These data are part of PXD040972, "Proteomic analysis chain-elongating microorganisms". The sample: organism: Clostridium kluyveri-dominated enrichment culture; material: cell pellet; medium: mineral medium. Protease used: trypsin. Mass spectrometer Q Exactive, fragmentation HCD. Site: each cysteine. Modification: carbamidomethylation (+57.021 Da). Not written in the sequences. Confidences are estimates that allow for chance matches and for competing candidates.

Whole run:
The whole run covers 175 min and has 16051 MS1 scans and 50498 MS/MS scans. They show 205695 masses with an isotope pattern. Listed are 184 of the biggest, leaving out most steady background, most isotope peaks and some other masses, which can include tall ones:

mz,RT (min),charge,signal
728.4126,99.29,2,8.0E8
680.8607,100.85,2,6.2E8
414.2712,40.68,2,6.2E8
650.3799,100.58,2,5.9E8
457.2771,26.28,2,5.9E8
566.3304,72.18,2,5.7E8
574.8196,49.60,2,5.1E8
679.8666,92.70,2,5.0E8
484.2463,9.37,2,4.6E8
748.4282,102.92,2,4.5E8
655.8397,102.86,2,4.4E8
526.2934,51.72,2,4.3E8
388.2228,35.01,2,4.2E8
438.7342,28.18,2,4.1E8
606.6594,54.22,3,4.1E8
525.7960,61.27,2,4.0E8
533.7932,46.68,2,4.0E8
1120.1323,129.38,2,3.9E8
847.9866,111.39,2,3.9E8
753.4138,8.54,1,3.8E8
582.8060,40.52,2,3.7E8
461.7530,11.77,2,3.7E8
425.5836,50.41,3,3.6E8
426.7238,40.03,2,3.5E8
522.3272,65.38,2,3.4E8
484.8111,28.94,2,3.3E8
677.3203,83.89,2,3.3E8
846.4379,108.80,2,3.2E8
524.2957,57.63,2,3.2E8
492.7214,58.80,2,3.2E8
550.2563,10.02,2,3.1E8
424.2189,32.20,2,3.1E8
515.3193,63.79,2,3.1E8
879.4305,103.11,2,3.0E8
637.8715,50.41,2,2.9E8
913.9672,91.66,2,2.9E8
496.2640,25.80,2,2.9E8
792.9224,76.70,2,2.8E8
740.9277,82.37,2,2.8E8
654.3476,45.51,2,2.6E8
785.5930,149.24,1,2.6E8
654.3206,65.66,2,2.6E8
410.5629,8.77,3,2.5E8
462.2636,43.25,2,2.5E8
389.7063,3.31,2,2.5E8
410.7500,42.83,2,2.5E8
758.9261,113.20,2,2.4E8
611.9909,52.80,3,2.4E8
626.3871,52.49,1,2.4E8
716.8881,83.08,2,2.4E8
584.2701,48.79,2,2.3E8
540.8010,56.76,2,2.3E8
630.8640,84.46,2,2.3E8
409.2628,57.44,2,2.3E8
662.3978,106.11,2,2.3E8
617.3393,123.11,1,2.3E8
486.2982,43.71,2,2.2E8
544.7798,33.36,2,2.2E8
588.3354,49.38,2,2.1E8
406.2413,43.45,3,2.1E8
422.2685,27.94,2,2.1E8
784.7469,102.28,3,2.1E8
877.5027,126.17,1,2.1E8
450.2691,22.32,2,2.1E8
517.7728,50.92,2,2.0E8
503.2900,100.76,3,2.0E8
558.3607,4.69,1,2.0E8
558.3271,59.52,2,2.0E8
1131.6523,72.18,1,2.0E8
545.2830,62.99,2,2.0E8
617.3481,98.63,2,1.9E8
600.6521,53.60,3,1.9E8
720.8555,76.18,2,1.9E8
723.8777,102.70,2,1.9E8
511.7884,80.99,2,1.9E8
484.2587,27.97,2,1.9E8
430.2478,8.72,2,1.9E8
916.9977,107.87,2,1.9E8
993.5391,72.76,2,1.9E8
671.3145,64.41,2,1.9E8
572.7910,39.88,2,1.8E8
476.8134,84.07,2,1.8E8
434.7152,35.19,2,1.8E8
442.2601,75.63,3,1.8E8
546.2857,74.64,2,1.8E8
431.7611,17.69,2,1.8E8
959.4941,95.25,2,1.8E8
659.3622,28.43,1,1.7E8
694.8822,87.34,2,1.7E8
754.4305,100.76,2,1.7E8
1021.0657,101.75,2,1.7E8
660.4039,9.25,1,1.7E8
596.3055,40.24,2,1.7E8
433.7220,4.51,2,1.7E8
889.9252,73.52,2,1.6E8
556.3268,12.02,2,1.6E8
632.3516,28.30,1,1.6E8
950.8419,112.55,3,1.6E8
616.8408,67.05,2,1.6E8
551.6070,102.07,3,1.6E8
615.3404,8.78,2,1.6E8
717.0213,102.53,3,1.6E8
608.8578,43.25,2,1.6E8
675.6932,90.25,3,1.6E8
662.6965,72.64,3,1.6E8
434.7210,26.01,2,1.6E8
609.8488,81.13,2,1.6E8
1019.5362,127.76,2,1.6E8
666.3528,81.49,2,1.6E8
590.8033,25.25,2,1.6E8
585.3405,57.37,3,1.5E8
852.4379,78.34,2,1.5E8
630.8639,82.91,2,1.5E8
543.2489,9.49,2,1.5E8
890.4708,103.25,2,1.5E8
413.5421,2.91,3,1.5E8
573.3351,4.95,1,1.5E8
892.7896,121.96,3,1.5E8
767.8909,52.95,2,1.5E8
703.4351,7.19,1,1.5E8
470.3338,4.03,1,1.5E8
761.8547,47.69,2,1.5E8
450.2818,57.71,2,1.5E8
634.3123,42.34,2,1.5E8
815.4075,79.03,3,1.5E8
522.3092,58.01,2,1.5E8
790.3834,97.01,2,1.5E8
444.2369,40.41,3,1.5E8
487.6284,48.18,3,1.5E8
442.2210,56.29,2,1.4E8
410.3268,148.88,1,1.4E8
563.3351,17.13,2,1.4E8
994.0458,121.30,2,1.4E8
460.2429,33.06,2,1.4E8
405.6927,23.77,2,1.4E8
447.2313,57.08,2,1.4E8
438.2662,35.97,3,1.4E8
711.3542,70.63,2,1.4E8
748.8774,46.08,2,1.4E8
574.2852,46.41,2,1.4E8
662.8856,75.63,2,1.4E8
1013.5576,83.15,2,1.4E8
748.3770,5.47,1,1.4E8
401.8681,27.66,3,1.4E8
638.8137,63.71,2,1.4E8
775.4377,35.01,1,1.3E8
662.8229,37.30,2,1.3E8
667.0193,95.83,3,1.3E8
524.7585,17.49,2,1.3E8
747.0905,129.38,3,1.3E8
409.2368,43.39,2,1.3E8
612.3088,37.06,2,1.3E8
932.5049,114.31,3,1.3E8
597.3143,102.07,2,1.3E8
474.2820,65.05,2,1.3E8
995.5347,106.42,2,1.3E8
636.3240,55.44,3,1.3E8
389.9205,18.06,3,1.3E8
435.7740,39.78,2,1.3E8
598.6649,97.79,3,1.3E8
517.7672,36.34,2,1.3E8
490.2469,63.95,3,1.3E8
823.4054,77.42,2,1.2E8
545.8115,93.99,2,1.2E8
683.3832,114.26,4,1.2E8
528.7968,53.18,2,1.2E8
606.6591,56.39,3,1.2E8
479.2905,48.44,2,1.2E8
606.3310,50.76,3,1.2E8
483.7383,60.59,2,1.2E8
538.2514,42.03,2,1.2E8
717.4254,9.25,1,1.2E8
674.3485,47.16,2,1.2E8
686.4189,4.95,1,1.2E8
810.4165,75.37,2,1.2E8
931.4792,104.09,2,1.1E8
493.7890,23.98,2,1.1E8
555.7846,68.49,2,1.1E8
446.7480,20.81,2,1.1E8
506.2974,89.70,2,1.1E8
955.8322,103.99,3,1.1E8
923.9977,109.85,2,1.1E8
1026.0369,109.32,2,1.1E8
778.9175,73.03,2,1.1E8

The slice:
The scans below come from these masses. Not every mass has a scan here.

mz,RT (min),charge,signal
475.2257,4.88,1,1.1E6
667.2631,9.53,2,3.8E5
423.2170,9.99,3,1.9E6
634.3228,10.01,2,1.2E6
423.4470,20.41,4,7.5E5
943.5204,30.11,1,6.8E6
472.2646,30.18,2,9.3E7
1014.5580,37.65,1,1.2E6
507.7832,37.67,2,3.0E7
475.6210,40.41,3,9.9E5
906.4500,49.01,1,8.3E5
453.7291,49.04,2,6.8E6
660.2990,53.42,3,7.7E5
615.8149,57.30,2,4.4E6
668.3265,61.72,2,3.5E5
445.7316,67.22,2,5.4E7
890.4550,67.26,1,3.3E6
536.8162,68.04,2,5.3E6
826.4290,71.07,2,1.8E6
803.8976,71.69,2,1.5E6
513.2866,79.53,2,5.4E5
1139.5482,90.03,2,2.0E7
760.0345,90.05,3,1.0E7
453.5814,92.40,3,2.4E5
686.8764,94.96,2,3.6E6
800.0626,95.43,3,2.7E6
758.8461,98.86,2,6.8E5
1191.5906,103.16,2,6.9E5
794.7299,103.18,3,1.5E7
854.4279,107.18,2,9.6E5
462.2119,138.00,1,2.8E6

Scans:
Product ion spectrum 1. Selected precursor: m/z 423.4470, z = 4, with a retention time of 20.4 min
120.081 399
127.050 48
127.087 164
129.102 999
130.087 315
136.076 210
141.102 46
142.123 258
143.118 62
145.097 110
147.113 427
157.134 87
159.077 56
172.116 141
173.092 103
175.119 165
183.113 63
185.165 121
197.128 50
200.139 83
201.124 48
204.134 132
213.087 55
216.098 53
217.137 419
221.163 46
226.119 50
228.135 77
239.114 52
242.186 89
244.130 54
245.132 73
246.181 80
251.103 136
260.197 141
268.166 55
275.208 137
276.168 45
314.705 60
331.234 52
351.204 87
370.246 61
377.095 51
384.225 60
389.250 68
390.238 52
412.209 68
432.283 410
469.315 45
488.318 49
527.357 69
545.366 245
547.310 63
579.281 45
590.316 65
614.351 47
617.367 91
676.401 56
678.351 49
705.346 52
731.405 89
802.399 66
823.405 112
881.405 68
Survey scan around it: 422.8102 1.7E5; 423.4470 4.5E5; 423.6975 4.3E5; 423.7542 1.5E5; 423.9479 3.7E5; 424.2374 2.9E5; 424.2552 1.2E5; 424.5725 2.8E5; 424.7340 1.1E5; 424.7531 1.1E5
Candidates, best first:
- ATNGDTHLGGDDFDKK (prob. 75%)
- something else (prob. 25%)
Peak annotations:
  129.10 y1-H2O
  147.11 y1
  120.08 imm. F
  130.09 y1-NH3
  275.21 y2
  145.10 a2
  173.09 b2
  228.14 int LGG
  881.41 y8
  390.24 y3

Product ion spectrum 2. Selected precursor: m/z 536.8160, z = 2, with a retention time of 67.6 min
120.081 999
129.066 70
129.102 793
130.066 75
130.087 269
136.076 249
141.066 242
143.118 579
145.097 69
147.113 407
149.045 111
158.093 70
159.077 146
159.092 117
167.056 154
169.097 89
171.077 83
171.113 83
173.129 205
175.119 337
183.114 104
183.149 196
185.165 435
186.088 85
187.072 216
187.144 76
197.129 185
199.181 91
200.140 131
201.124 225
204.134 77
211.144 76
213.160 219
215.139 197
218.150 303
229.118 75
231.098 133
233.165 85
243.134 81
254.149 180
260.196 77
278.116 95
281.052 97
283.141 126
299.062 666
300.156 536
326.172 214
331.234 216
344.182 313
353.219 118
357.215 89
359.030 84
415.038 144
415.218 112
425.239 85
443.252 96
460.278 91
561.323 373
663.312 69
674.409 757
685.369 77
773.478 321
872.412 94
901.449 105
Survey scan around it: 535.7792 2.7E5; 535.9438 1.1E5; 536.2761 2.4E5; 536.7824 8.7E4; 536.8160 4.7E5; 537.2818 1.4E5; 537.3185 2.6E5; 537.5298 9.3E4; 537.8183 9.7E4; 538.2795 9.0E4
Candidates, best first:
- ADLVITEIAK (prob. 99%)
Peak annotations:
  129.10 y1-H2O
  674.41 y6
  300.16 b3
  147.11 y1
  561.32 y5
  773.48 y7
  344.18 int ITE
  218.15 y2
  130.09 y1-NH3
  201.12 y2-NH3
  331.23 y3
  187.07 b2
  326.17 int ITE-H2O
  159.08 a2
  200.14 y2-H2O
  415.22 int TEIA
  443.25 y4-NH3
  460.28 y4

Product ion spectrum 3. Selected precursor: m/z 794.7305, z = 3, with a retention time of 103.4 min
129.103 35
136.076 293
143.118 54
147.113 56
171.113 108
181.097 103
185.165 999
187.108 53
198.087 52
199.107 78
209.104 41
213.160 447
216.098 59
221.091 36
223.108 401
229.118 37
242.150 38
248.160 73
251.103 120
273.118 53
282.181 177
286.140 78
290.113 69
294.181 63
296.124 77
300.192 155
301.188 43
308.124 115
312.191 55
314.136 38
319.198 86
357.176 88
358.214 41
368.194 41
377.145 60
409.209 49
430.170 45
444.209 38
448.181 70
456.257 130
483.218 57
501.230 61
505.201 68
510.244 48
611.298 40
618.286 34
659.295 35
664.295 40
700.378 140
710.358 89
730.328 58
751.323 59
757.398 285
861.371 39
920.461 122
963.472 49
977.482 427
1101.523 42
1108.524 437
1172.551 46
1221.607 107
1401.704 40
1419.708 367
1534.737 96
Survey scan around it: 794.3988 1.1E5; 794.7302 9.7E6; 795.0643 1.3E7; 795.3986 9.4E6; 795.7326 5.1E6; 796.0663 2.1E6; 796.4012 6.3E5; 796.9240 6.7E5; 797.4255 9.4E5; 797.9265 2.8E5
Candidates, best first:
- IVSYGSAGLDPTIMGYGPFHATK (prob. 99%)
Peak annotations:
  185.17 a2
  213.16 b2
  1108.52 y10
  977.48 y9
  223.11 int SY-CO
  1419.71 y13
  136.08 imm. Y
  757.40 y7
  282.18 b3-H2O
  300.19 b3
  700.38 y6
  456.26 y4
  920.46 y8
  251.10 int SY
  308.12 int SYG
  171.11 int GL
  1221.61 y11
  181.10 int PT-H2O
  1534.74 y14
  710.36 y13^2
  357.18 int AGLD
  319.20 y3
  286.14 int GLD
  199.11 int PT
  296.12 int DPT-H2O
  248.16 y2
  290.11 int SYG-H2O
  294.18 int PTI-H2O
  216.10 int GSA
  147.11 y1
  312.19 int PTI
  143.12 int GL-CO
  273.12 int GSAG
  187.11 int VS
  198.09 int GSA-H2O
  963.47 b10
  301.19 y3-H2O
  209.10 int HA
  1401.70 y13-H2O
  314.14 int DPT
  242.15 int AGL
  229.12 int LD
  221.09 int YG
  129.10 y1-H2O

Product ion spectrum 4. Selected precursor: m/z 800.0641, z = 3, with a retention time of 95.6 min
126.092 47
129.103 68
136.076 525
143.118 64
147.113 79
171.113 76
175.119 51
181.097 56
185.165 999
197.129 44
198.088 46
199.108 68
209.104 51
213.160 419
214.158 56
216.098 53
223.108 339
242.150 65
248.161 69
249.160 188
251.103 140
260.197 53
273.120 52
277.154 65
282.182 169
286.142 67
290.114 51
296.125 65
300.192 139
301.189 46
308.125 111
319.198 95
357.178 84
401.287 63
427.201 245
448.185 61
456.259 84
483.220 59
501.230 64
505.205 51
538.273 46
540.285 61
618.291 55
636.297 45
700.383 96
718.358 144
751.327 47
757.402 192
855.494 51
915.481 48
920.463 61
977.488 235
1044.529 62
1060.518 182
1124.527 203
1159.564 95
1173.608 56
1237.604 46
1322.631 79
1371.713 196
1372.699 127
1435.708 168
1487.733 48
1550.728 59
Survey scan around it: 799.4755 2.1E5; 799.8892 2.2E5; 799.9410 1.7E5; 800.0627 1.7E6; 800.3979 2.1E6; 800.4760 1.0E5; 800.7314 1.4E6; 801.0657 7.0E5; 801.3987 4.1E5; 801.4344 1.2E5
Against scan 3, this peptide measures about 16.00 Da heavier. Recurring here: scan 3's y1, y2, y3, y4, y6, y7, y8 and y9. Moved by the same mass, divided by the ion's charge: that scan's y10 to 1124.53, y11 to 1237.60, y13 to 1435.71, y13^2 to 718.36, y14 to 1550.73.
Candidates, best first:
- IVSYGSAGLDPTIM(ox)GYGPFHATK (prob. 99%)
Peak annotations:
  185.17 a2
  136.08 imm. Y
  213.16 b2
  223.11 int SY-CO
  977.49 y9
  1124.53 y10
  1371.71 y13-CH4SO
  757.40 y7
  1060.52 y10-CH4SO
  282.18 b3-H2O
  1435.71 y13
  718.36 y13^2
  251.10 int SY
  300.19 b3
  308.13 int SYG
  700.38 y6
  319.20 y3
  357.18 int AGLD
  456.26 y4
  147.11 y1
  171.11 int GL
  248.16 y2
  129.10 y1-H2O
  199.11 int PT
  286.14 int GLD
  242.15 int AGL
  143.12 int GL-CO
  920.46 y8
  1550.73 y14
  181.10 int PT-H2O
  1173.61 y11-CH4SO
  216.10 int GSA
  273.12 int GSAG
  209.10 int HA
  290.11 int SYG-H2O
  198.09 int GSA-H2O
  301.19 y3-H2O
  1237.60 y11
Probable second peptide in the scan: IYYDEDGNLDLLR, 2+, precursor 799.89. Ions: y1 175.12, b2 277.15, y3 401.29, y9 1044.53, y10 1159.56, y11 1322.63

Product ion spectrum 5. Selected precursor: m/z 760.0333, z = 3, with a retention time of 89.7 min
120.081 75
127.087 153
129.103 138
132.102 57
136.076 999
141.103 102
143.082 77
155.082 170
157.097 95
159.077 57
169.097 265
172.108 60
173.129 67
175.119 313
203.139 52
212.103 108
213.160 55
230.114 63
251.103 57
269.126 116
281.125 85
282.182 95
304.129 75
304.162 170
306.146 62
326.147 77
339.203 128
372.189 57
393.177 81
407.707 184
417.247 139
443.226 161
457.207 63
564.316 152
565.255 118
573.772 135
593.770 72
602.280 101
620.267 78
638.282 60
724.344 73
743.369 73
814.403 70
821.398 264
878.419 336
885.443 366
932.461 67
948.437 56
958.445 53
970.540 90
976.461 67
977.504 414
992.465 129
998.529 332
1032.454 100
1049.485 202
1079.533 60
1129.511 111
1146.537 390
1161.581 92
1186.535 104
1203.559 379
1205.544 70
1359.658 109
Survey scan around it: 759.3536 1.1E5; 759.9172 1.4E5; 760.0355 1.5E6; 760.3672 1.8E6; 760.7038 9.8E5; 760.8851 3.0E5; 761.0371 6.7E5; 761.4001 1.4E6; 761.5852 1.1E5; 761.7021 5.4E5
Candidates, best first:
- AAYSSGTPAIGVGPGNGPCFIER (prob. 99%)
Peak annotations:
  136.08 imm. Y
  1146.54 y10
  1203.56 y11
  878.42 y7
  175.12 y1
  169.10 int PA
  821.40 y6
  1049.49 y9
  304.16 y2
  155.08 int GP
  127.09 int GP-CO
  564.32 y4
  417.25 y3
  129.10 int GV-CO
  573.77 y10^2
  992.47 y8
  339.20 int PAIG
  565.26 y10-NH3^2
  269.13 int PGN
  1129.51 y10-NH3
  1359.66 y13
  212.10 int GPG
  1186.54 y11-NH3
  141.10 int PA-CO
  602.28 y11^2
  1032.45 y9-NH3
  157.10 int GV
  282.18 int PAI
  393.18 b4
  620.27 b7-H2O
  143.08 b2
  326.15 int GPGN
  120.08 imm. F
  724.34 y5
  593.77 y11-NH3^2
  306.15 b3
  638.28 b7
  251.10 int YS
  159.08 int GT

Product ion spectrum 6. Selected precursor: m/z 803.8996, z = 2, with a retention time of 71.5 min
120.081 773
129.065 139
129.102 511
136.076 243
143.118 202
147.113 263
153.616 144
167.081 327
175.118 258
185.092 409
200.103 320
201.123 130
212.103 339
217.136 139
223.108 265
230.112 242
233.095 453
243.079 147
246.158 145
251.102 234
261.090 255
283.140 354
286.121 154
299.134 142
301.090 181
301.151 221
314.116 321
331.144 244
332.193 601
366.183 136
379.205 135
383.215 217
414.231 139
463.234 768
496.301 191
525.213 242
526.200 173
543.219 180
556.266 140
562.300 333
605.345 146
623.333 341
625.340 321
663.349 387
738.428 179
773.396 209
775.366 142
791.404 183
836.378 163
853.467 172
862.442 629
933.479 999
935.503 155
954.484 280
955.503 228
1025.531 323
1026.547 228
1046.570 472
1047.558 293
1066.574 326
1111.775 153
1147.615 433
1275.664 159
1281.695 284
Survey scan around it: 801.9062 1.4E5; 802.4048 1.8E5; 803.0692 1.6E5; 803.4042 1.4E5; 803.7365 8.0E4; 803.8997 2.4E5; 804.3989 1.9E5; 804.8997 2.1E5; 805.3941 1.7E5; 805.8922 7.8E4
Candidates, best first:
- EMAQTLAAQTVMGGAK (prob. 99%)
Peak annotations:
  933.48 y10
  463.23 y5
  862.44 y9
  332.19 y4
  129.10 y1-H2O
  1046.57 y11
  233.10 a2
  1147.62 y12
  663.35 y7
  283.14 int AQT-H2O
  562.30 y6
  314.12 b3-H2O
  147.11 y1
  261.09 b2
  331.14 int MAQ
  301.15 int AQT
  773.40 y8-H2O
  791.40 y8
  543.22 b5-H2O
  1275.66 y13
  243.08 b2-H2O
  414.23 int AQTL
  201.12 y2-NH3

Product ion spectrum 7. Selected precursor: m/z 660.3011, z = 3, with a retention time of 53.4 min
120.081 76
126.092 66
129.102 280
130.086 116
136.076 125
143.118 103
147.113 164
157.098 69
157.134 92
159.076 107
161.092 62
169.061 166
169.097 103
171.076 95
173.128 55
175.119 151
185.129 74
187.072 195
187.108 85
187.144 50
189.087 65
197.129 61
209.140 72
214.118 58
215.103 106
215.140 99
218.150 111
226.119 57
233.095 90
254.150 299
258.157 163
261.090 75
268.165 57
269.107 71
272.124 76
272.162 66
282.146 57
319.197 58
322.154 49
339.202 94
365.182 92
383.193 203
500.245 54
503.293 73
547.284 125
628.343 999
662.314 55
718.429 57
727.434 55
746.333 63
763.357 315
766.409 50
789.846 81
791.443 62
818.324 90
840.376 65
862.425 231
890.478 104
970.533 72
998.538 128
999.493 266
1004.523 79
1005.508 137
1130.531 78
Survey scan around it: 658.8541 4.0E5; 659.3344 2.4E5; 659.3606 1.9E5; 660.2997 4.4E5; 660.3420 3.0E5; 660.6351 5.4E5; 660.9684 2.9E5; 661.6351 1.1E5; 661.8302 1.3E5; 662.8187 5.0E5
Candidates, best first:
- EGITSTMEMHVTDNNTAK (prob. 99%)
Peak annotations:
  763.36 y7
  129.10 y1-H2O
  999.49 y9
  862.43 y8
  383.19 b4-H2O
  187.07 b2
  169.06 b2-H2O
  147.11 y1
  547.28 y5
  130.09 y1-NH3
  218.15 y2
  159.08 a2
  789.85 y14^2
  1130.53 y10
  272.16 a3
  840.38 y15^2
  746.33 y13^2
  319.20 y3
  282.15 b3-H2O
  662.31 y6
  500.25 y9^2

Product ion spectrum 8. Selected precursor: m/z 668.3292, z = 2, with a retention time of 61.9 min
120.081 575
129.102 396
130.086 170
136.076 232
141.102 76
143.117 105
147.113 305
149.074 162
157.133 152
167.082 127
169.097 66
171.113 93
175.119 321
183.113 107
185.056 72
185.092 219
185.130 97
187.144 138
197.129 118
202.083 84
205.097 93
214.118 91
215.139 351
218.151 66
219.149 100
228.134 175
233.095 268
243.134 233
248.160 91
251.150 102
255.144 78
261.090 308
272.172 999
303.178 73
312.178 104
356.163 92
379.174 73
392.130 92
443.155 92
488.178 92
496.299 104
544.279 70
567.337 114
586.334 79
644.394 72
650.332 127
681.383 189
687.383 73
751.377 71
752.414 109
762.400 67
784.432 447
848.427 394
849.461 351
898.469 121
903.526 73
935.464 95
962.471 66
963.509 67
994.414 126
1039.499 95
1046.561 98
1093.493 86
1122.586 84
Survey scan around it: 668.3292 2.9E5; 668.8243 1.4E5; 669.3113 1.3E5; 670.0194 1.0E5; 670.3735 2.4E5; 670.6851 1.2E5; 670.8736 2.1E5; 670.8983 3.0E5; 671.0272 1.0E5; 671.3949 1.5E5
Candidates, best first:
- EMLNPTSAIM(ox)GR (prob. 90%)
Peak annotations:
  784.43 y8-CH4SO
  848.43 y8
  175.12 y1
  261.09 b2
  233.10 a2
  650.33 y6
  898.47 y9-CH4SO
  356.16 b3-H2O
  586.33 y6-CH4SO
  379.17 y3
  687.38 y7-CH4SO
  751.38 y7
  962.47 y9

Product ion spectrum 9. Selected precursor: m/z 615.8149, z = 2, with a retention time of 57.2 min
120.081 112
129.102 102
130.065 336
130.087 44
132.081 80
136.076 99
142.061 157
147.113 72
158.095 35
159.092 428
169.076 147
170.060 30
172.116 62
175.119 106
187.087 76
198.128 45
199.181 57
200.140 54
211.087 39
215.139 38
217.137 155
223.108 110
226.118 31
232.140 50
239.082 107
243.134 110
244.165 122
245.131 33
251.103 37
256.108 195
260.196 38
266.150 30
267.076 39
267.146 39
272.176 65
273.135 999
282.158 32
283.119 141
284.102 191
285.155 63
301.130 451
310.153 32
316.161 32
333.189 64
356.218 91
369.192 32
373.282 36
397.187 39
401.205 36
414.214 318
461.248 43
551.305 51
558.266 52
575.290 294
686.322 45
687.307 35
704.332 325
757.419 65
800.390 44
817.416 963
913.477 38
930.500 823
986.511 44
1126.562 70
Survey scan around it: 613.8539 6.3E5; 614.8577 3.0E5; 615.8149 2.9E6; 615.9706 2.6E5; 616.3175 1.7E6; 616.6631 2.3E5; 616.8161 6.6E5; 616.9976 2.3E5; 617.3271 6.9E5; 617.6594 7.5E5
Candidates, best first:
- NWILENQTGR (prob. 99%)
Peak annotations:
  273.14 a2
  817.42 y7
  930.50 y8
  301.13 b2
  159.09 imm. W
  704.33 y6
  414.21 b3
  575.29 y5
  284.10 b2-NH3
  283.12 b2-H2O
  243.13 int LE
  175.12 y1
  356.22 int ILE
  333.19 y3
  558.27 y5-NH3
  232.14 y2
  686.32 y6-H2O
  800.39 y7-NH3
  461.25 y4
  397.19 b3-NH3
  913.48 y8-NH3
  215.14 int LE-CO
  158.10 y1-NH3
  687.31 y6-NH3
  316.16 y3-NH3

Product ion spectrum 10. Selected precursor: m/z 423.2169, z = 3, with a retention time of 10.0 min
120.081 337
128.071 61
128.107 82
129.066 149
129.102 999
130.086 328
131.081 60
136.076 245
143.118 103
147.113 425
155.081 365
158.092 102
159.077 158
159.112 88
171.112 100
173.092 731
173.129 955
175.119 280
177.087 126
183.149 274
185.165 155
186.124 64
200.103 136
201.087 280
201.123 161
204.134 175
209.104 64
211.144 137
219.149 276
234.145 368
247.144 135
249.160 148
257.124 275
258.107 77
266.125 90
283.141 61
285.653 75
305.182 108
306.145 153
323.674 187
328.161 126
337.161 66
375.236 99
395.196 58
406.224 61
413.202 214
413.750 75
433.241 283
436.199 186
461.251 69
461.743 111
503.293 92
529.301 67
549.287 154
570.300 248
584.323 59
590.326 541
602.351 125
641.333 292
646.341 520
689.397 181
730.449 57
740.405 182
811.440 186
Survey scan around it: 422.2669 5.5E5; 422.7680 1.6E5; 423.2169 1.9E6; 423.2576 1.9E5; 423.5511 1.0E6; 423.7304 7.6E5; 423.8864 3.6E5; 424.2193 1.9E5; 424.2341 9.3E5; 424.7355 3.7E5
Candidates, best first:
- AEGAQAVAHGATGK (prob. 99%)
Peak annotations:
  129.10 y1-H2O
  173.09 a2
  147.11 y1
  130.09 y1-NH3
  641.33 y7
  433.24 y5
  201.09 b2
  257.12 int GAQ
  570.30 y6
  811.44 y9
  740.41 y8
  204.13 y2
  328.16 int GAQA
  461.74 y10-NH3^2
  305.18 y3
  266.13 int AHG
  258.11 b3
  285.65 y6^2
  461.25 y10-H2O^2
  337.16 int AHGA
  186.12 y2-H2O
  406.22 y9^2

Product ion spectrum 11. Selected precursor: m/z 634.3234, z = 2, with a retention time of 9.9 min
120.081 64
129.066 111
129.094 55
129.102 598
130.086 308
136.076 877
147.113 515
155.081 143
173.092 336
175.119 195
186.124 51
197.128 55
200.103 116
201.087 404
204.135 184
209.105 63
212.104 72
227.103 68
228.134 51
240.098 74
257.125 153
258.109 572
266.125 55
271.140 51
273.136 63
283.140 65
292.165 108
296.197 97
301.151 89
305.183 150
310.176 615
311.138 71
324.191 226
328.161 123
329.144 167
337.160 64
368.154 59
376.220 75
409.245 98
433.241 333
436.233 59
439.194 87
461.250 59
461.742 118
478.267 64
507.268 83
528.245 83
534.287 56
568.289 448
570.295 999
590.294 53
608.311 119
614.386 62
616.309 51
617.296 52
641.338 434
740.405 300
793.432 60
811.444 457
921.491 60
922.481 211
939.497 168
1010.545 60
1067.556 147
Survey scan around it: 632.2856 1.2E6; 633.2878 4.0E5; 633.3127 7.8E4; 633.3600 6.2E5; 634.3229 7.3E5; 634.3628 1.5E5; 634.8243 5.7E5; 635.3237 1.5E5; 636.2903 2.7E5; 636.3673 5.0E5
The same neutral mass as scan 10, at another charge and at about the same time. Shared peaks include scan 10's y1, y2, y3, y5, y6, y7, y8 and y9.
Candidates, best first:
- AEGAQAVAHGATGK (prob. 99%)
Peak annotations:
  570.30 y6
  129.10 y1-H2O
  258.11 b3
  147.11 y1
  811.44 y9
  641.34 y7
  201.09 b2
  173.09 a2
  433.24 y5
  130.09 y1-NH3
  740.41 y8
  922.48 y10-NH3
  204.14 y2
  939.50 y10
  329.14 b4
  257.13 int GAQ
  305.18 y3
  1067.56 y12
  328.16 int GAQA
  461.74 y10-NH3^2
  200.10 int AQ
  129.07 int GA
  301.15 a4
  439.19 b5-H2O
  528.25 b6
  376.22 y4
  240.10 b3-H2O
  311.14 b4-H2O
  337.16 int AHGA
  209.11 int AH
  1010.55 y11
  921.49 y10-H2O
  793.43 y9-H2O
  461.25 y10-H2O^2
  534.29 y12^2
  266.13 int AHG
  590.29 y13-NH3^2
  271.14 int AQA
  186.12 y2-H2O

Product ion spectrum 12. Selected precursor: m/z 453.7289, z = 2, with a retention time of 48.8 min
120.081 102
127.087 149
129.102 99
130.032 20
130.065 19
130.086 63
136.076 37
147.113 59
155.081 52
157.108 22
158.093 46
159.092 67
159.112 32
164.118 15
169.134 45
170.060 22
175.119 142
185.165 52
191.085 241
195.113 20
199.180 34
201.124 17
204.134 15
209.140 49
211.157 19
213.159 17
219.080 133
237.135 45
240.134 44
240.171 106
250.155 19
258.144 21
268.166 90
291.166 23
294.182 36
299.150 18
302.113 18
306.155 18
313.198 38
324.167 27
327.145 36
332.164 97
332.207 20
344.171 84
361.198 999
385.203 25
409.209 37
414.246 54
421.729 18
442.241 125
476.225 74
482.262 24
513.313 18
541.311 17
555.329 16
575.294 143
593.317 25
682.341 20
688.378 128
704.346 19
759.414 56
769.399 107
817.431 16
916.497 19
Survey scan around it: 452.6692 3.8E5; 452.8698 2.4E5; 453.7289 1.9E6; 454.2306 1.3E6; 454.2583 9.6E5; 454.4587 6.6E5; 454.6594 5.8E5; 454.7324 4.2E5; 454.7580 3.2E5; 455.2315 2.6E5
Candidates, best first:
- M(ox)AIVDWR (prob. 99%)
Peak annotations:
  361.20 y2
  191.09 a2
  575.29 y4
  175.12 y1
  219.08 b2
  688.38 y5
  332.16 b3
  268.17 b3-CH4SO
  344.17 y2-NH3
  476.23 y3
  159.09 imm. W
  759.41 y6
  155.08 b2-CH4SO
  185.17 int IV-CO
  158.09 y1-NH3
  482.26 b5-CH4SO
  157.11 y1-H2O
  421.73 precursor-CH4SO^2
  302.11 int DW
  213.16 int IV

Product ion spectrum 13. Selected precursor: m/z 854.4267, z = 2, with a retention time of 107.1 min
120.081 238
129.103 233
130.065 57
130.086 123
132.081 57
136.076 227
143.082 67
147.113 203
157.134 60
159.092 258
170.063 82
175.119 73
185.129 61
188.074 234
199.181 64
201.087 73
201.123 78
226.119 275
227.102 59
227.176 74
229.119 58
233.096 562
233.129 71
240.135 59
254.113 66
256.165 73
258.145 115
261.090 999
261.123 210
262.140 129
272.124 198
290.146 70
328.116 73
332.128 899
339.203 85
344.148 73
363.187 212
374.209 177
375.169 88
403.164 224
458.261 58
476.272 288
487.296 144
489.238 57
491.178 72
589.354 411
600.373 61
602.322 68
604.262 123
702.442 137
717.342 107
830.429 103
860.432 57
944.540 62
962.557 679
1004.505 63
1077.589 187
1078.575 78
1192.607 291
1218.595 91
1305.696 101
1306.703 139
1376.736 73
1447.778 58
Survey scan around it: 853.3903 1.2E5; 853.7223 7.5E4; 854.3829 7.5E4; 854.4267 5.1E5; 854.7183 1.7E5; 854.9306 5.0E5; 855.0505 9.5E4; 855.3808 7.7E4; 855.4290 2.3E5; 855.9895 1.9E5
Candidates, best first:
- MEAALDDPYILITDK (prob. 75%)
- something else (prob. 25%)
Peak annotations:
  261.09 b2
  332.13 b3
  962.56 y8
  233.10 a2
  589.35 y5
  1192.61 y10
  476.27 y4
  129.10 y1-H2O
  136.08 imm. Y
  403.16 b4
  363.19 y3
  261.12 int PY
  147.11 y1
  272.12 int EAA
  1077.59 y9
  374.21 int PYI
  1306.70 y11 13C
  702.44 y6
  262.14 y2
  130.09 y1-NH3
  1305.70 y11
  375.17 a4
  201.12 int LD-CO
  227.18 int IL
  201.09 int EA
  344.15 int LDD
  1376.74 y12
  256.17 int AAL
  328.12 int DDP
  491.18 int DDPY
  233.13 int PY-CO
  143.08 int AA
  254.11 int EAA-H2O
  199.18 int IL-CO
  944.54 y8-H2O
  185.13 int AL
  600.37 int PYILI
  157.13 int AL-CO
  1447.78 y13
  229.12 int LD
  458.26 y4-H2O
  489.24 int DPYI

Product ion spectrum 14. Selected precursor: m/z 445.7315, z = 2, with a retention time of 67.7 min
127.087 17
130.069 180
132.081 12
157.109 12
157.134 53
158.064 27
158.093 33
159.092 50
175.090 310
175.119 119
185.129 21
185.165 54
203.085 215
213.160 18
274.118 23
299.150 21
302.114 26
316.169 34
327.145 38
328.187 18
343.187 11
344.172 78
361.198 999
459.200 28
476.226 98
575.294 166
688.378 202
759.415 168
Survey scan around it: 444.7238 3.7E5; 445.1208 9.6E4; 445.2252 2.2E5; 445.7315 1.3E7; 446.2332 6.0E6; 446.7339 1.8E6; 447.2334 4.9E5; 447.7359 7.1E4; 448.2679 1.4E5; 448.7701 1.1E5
Compared with scan 12, the neutral mass is about 15.99 Da lighter. The peaks in common include scan 12's y1, y2, y3, y4, y5 and y6. Moved by the same mass: that scan's b2 to 203.09, b3 to 316.17.
Candidates, best first:
- MAIVDWR (prob. 99%)
Peak annotations:
  361.20 y2
  175.09 a2
  203.09 b2
  688.38 y5
  759.42 y6
  575.29 y4
  175.12 y1
  476.23 y3
  344.17 y2-NH3
  185.17 int IV-CO
  157.13 int AI-CO
  159.09 imm. W
  316.17 b3
  158.09 y1-NH3
  459.20 y3-NH3
  302.11 int DW
  274.12 int DW-CO
  185.13 int AI
  213.16 int IV
  328.19 int IVD
  157.11 y1-H2O
  343.19 y2-H2O

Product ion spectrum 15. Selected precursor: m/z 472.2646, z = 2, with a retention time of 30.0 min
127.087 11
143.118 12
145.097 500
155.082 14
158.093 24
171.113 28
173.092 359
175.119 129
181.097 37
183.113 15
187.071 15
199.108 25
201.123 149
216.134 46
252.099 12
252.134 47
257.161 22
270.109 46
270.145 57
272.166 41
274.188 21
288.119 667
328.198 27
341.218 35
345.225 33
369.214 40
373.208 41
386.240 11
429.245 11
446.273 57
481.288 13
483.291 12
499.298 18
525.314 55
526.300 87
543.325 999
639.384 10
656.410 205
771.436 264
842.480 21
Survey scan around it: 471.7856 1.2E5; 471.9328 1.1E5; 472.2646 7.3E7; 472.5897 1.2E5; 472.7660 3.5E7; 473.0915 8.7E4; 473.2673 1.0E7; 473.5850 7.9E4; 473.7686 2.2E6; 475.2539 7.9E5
Candidates, best first:
- TADIPTAVR (prob. 99%)
Peak annotations:
  543.33 y5
  288.12 b3
  145.10 a2
  173.09 b2
  771.44 y7
  656.41 y6
  175.12 y1
  526.30 y5-NH3
  446.27 y4
  270.15 int PTA
  525.31 y5-H2O
  252.13 int PTA-H2O
  270.11 b3-H2O
  272.17 y5^2
  369.21 int PTAV
  181.10 int PT-H2O
  345.23 y3
  171.11 int AV
  328.20 y3-NH3
  199.11 int PT
  158.09 y1-NH3
  257.16 y2-NH3
  274.19 y2
  842.48 y8
  187.07 int AD
  155.08 b2-H2O
  143.12 int AV-CO
  429.25 y4-NH3
  639.38 y6-NH3

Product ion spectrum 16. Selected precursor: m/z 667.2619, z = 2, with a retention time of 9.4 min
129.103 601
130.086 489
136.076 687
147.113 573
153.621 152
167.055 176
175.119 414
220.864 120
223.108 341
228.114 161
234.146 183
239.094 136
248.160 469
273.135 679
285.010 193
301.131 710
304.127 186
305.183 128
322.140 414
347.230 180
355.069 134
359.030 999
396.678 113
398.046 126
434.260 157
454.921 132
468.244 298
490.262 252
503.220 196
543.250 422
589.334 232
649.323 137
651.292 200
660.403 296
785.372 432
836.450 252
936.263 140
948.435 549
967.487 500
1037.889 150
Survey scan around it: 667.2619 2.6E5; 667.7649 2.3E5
Candidates, best first: no peptide assigned

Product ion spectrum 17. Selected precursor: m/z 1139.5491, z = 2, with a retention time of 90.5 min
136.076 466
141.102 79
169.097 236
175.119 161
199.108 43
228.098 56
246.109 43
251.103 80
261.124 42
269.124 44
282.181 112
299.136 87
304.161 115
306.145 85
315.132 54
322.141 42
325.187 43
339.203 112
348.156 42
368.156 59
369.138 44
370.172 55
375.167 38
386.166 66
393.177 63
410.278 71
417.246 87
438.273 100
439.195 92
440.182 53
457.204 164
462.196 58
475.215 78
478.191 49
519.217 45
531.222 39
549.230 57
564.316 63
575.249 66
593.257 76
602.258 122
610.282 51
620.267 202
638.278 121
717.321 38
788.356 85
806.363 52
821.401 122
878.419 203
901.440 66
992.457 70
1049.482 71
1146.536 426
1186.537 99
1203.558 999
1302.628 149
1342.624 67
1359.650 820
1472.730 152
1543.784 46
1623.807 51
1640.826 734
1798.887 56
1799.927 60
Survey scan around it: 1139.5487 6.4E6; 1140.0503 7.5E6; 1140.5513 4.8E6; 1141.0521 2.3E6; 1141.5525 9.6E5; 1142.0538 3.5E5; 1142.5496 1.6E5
The same neutral mass as scan 5, in a different charge state. Recurring here: scan 5's y4, y6, y7, y8, y9, y10, y11 and y13.
Candidates, best first:
- AAYSSGTPAIGVGPGNGPCFIER (prob. 99%)
Peak annotations:
  1203.56 y11
  1359.65 y13
  1640.83 y16
  136.08 imm. Y
  1146.54 y10
  169.10 int PA
  878.42 y7
  620.27 b7-H2O
  175.12 y1
  1472.73 y14
  1302.63 y12
  821.40 y6
  638.28 b7
  304.16 y2
  339.20 int PAIG
  282.18 int PAI
  438.27 int PAIGV
  1186.54 y11-NH3
  417.25 y3
  788.36 b9-H2O
  306.15 b3
  251.10 int YS
  141.10 int PA-CO
  1049.48 y9
  992.46 y8
  1342.62 y13-NH3
  901.44 b10-H2O
  564.32 y4
  393.18 b4
  462.20 b5-H2O
  228.10 int SGT-H2O
  1798.89 y18
  806.36 b9
  610.28 a7
  1623.81 y16-NH3
  519.22 b6-H2O
  269.12 int PGN
  246.11 int SGT
  199.11 int TP
  322.14 int AYS
  375.17 b4-H2O
  717.32 b8-H2O

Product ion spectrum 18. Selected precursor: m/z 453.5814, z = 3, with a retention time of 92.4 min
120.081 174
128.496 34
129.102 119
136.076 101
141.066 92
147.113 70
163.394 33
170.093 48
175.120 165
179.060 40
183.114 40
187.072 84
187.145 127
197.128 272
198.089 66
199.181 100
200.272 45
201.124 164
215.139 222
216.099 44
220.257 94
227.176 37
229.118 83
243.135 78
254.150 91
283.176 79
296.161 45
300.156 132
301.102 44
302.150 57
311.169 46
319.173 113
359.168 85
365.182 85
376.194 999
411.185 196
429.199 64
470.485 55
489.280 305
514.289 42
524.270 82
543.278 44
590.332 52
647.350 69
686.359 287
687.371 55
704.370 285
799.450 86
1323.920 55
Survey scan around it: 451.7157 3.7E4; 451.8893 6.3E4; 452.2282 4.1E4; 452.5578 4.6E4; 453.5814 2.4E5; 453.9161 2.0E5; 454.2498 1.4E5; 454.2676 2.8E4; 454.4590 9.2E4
Candidates, best first:
- ELADLLGGTIGGSR (prob. 99%)
Peak annotations:
  376.19 y4
  489.28 y5
  686.36 y8-H2O
  704.37 y8
  215.14 a2
  411.19 b4-H2O
  175.12 y1
  201.12 int DL-CO
  300.16 int LAD
  319.17 y3
  199.18 int LL-CO
  799.45 y9-H2O
  359.17 y4-NH3
  187.07 int AD
  229.12 int DL
  524.27 b5-H2O
  243.14 b2
  647.35 y7
  198.09 int GGT-H2O
  429.20 b4
  302.15 y3-NH3
  590.33 y6
  296.16 b3-H2O
  216.10 int GGT
  227.18 int LL

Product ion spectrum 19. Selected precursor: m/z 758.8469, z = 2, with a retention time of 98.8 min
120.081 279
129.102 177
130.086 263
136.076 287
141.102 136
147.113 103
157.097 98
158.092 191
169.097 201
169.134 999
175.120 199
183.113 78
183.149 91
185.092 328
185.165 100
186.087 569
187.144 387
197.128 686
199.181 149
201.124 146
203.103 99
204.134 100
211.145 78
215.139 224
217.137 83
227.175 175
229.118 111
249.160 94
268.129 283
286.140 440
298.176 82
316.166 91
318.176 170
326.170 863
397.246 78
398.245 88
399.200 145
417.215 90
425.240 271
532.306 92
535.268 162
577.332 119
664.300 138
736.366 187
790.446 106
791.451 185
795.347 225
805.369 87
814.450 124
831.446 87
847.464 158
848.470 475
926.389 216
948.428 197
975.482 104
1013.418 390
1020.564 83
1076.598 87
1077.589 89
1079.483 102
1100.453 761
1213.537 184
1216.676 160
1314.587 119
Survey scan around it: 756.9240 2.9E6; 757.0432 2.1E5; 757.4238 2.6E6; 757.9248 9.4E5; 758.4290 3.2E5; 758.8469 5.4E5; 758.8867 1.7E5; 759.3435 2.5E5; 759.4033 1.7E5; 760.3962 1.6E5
Candidates, best first:
- TTTLSSMMECLSR (prob. 99%)
Peak annotations:
  1100.45 y9
  286.14 b3-H2O
  1013.42 y8
  185.09 b2-H2O
  795.35 y6
  926.39 y7
  175.12 y1
  158.09 y1-NH3
  1213.54 y10
  535.27 y4
  1314.59 y11
  203.10 b2

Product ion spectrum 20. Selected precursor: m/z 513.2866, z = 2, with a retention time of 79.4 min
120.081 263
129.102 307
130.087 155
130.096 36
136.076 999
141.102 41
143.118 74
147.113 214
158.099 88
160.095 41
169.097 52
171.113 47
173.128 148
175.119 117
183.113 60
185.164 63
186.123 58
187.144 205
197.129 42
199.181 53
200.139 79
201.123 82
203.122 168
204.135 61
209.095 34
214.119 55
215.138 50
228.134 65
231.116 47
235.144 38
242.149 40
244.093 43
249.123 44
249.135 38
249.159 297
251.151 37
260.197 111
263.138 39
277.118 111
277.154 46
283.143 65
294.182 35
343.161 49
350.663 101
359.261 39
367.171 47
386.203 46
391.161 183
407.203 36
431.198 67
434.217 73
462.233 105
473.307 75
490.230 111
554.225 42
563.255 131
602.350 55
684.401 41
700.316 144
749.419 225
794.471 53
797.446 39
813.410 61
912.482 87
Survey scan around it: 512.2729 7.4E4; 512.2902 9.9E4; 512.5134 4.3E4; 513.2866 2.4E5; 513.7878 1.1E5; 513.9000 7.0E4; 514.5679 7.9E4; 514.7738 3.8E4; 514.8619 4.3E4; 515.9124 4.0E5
Candidates, best first:
- IYFENVLK (prob. 99%)
Peak annotations:
  136.08 imm. Y
  129.10 y1-H2O
  249.16 a2
  120.08 imm. F
  749.42 y6
  147.11 y1
  391.16 int FEN
  130.09 y1-NH3
  490.23 int FENV
  260.20 y2
  912.48 y7
  473.31 y4
  602.35 y5
  343.16 int ENV
  277.15 b2
  554.23 int YFEN
  359.26 y3

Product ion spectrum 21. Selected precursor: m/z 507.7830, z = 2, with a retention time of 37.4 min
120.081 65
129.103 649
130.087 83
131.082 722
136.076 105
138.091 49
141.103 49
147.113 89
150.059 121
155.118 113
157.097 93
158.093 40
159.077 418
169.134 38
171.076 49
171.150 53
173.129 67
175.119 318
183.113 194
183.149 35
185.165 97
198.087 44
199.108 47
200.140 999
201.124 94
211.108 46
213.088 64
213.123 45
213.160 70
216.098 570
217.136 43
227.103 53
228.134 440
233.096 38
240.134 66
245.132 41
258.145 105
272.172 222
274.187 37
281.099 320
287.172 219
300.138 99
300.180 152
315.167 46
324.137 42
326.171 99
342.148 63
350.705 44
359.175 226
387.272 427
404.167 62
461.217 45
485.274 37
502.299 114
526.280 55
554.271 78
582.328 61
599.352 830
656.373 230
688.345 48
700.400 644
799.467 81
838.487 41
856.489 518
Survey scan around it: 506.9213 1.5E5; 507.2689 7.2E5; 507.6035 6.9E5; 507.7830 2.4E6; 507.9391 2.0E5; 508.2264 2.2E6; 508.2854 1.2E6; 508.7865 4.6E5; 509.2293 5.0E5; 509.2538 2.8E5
Candidates, best first:
- SAGVTPDLVR (prob. 99%)
Peak annotations:
  599.35 y5
  131.08 a2
  129.10 int GV-CO
  700.40 y6
  216.10 b3
  856.49 y8
  228.13 int AGV
  387.27 y3
  159.08 b2
  175.12 y1
  287.17 a4
  183.11 int VT-H2O
  300.18 y5^2
  502.30 y4
  258.15 int GVT
  326.17 int PDL
  185.17 int LV-CO
  201.12 int VT
  157.10 int GV
  799.47 y7
  213.16 int LV
  173.13 int VT-CO
  240.13 int GVT-H2O
  213.09 int PD
  582.33 y5-NH3
  199.11 int TP
  315.17 b4
  350.71 y6^2
  198.09 b3-H2O
  838.49 y8-H2O
  158.09 y1-NH3
  274.19 y2
  485.27 y4-NH3

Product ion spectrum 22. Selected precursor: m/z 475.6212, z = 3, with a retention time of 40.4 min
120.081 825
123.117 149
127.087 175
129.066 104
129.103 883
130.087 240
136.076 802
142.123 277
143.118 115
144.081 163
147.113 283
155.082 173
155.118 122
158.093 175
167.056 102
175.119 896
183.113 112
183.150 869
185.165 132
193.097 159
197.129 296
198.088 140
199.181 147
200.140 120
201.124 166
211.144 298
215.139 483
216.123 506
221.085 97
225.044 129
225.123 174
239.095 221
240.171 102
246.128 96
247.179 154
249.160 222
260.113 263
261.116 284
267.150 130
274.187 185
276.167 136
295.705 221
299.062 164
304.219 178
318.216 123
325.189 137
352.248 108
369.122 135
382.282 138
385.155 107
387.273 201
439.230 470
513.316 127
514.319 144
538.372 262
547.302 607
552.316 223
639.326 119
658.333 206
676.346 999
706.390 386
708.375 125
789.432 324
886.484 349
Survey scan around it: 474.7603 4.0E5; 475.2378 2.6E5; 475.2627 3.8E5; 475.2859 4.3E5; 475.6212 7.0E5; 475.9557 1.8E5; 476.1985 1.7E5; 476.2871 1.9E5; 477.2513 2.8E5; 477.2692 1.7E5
Candidates, best first:
- KAKPLPIECIVR picked at isotope +1 (prob. 99%)
Peak annotations:
  676.35 y5
  175.12 y1
  547.30 y4
  886.48 y7
  789.43 y6
  538.37 b5
  658.33 y5-H2O
  387.27 y3
  274.19 y2
  158.09 y1-NH3
  318.22 b6^2
  200.14 b2
  183.11 b2-NH3

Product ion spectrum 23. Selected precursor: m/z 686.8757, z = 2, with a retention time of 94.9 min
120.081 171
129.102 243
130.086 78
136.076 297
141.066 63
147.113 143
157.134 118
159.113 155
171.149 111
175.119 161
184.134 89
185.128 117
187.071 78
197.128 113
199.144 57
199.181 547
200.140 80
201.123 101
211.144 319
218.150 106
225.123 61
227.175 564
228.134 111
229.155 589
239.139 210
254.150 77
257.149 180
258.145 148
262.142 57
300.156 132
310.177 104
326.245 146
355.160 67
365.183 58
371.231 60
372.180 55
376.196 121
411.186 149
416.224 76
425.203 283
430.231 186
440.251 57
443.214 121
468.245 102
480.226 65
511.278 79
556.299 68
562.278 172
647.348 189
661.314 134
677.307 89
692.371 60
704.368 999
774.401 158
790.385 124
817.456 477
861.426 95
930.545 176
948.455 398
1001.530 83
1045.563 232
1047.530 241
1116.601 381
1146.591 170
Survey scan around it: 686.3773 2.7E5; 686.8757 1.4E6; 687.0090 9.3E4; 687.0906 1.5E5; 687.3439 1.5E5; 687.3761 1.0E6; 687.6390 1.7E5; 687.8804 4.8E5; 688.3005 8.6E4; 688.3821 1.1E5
Against scan 18, this peptide measures about 14.01 Da heavier. The peaks in common include scan 18's y1, y4, y7 and y8. Moved by the same mass: scan 18's b2 to 257.15, b4 to 443.21.
Candidates, best first:
- E(me)LADLLGGTIGGSR (prob. 90%)
Peak annotations:
  704.37 y8
  229.16 a2
  817.46 y9
  1116.60 y12
  425.20 b4-H2O
  1045.56 y11
  239.14 b2-H2O
  647.35 y7
  257.15 b2
  930.55 y10
  175.12 y1
  300.16 int LAD
  443.21 b4
  376.20 y4
  228.13 int LGG
  310.18 b3-H2O
  556.30 b5

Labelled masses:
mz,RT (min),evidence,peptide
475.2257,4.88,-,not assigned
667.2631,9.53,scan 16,not assigned
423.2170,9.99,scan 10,AEGAQAVAHGATGK
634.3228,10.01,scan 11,AEGAQAVAHGATGK
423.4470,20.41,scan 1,ATNGDTHLGGDDFDKK (uncertain)
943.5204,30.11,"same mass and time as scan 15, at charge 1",TADIPTAVR
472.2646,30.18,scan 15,TADIPTAVR
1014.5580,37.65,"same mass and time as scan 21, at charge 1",SAGVTPDLVR
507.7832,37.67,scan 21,SAGVTPDLVR
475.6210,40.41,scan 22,KAKPLPIECIVR picked at isotope +1
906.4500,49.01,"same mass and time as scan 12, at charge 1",M(ox)AIVDWR
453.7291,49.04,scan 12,M(ox)AIVDWR
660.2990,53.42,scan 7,EGITSTMEMHVTDNNTAK
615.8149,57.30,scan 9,NWILENQTGR
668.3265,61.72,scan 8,EMLNPTSAIM(ox)GR
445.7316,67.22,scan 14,MAIVDWR
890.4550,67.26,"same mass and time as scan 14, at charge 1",MAIVDWR
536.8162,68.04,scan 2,ADLVITEIAK
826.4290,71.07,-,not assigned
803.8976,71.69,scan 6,EMAQTLAAQTVMGGAK
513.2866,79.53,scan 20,IYFENVLK
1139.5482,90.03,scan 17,AAYSSGTPAIGVGPGNGPCFIER
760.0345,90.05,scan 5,AAYSSGTPAIGVGPGNGPCFIER
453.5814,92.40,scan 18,ELADLLGGTIGGSR
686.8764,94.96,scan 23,E(me)LADLLGGTIGGSR
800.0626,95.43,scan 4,IVSYGSAGLDPTIM(ox)GYGPFHATK
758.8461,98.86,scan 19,TTTLSSMMECLSR
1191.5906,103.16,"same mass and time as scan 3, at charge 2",IVSYGSAGLDPTIMGYGPFHATK
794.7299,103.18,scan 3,IVSYGSAGLDPTIMGYGPFHATK
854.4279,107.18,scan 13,MEAALDDPYILITDK (uncertain)
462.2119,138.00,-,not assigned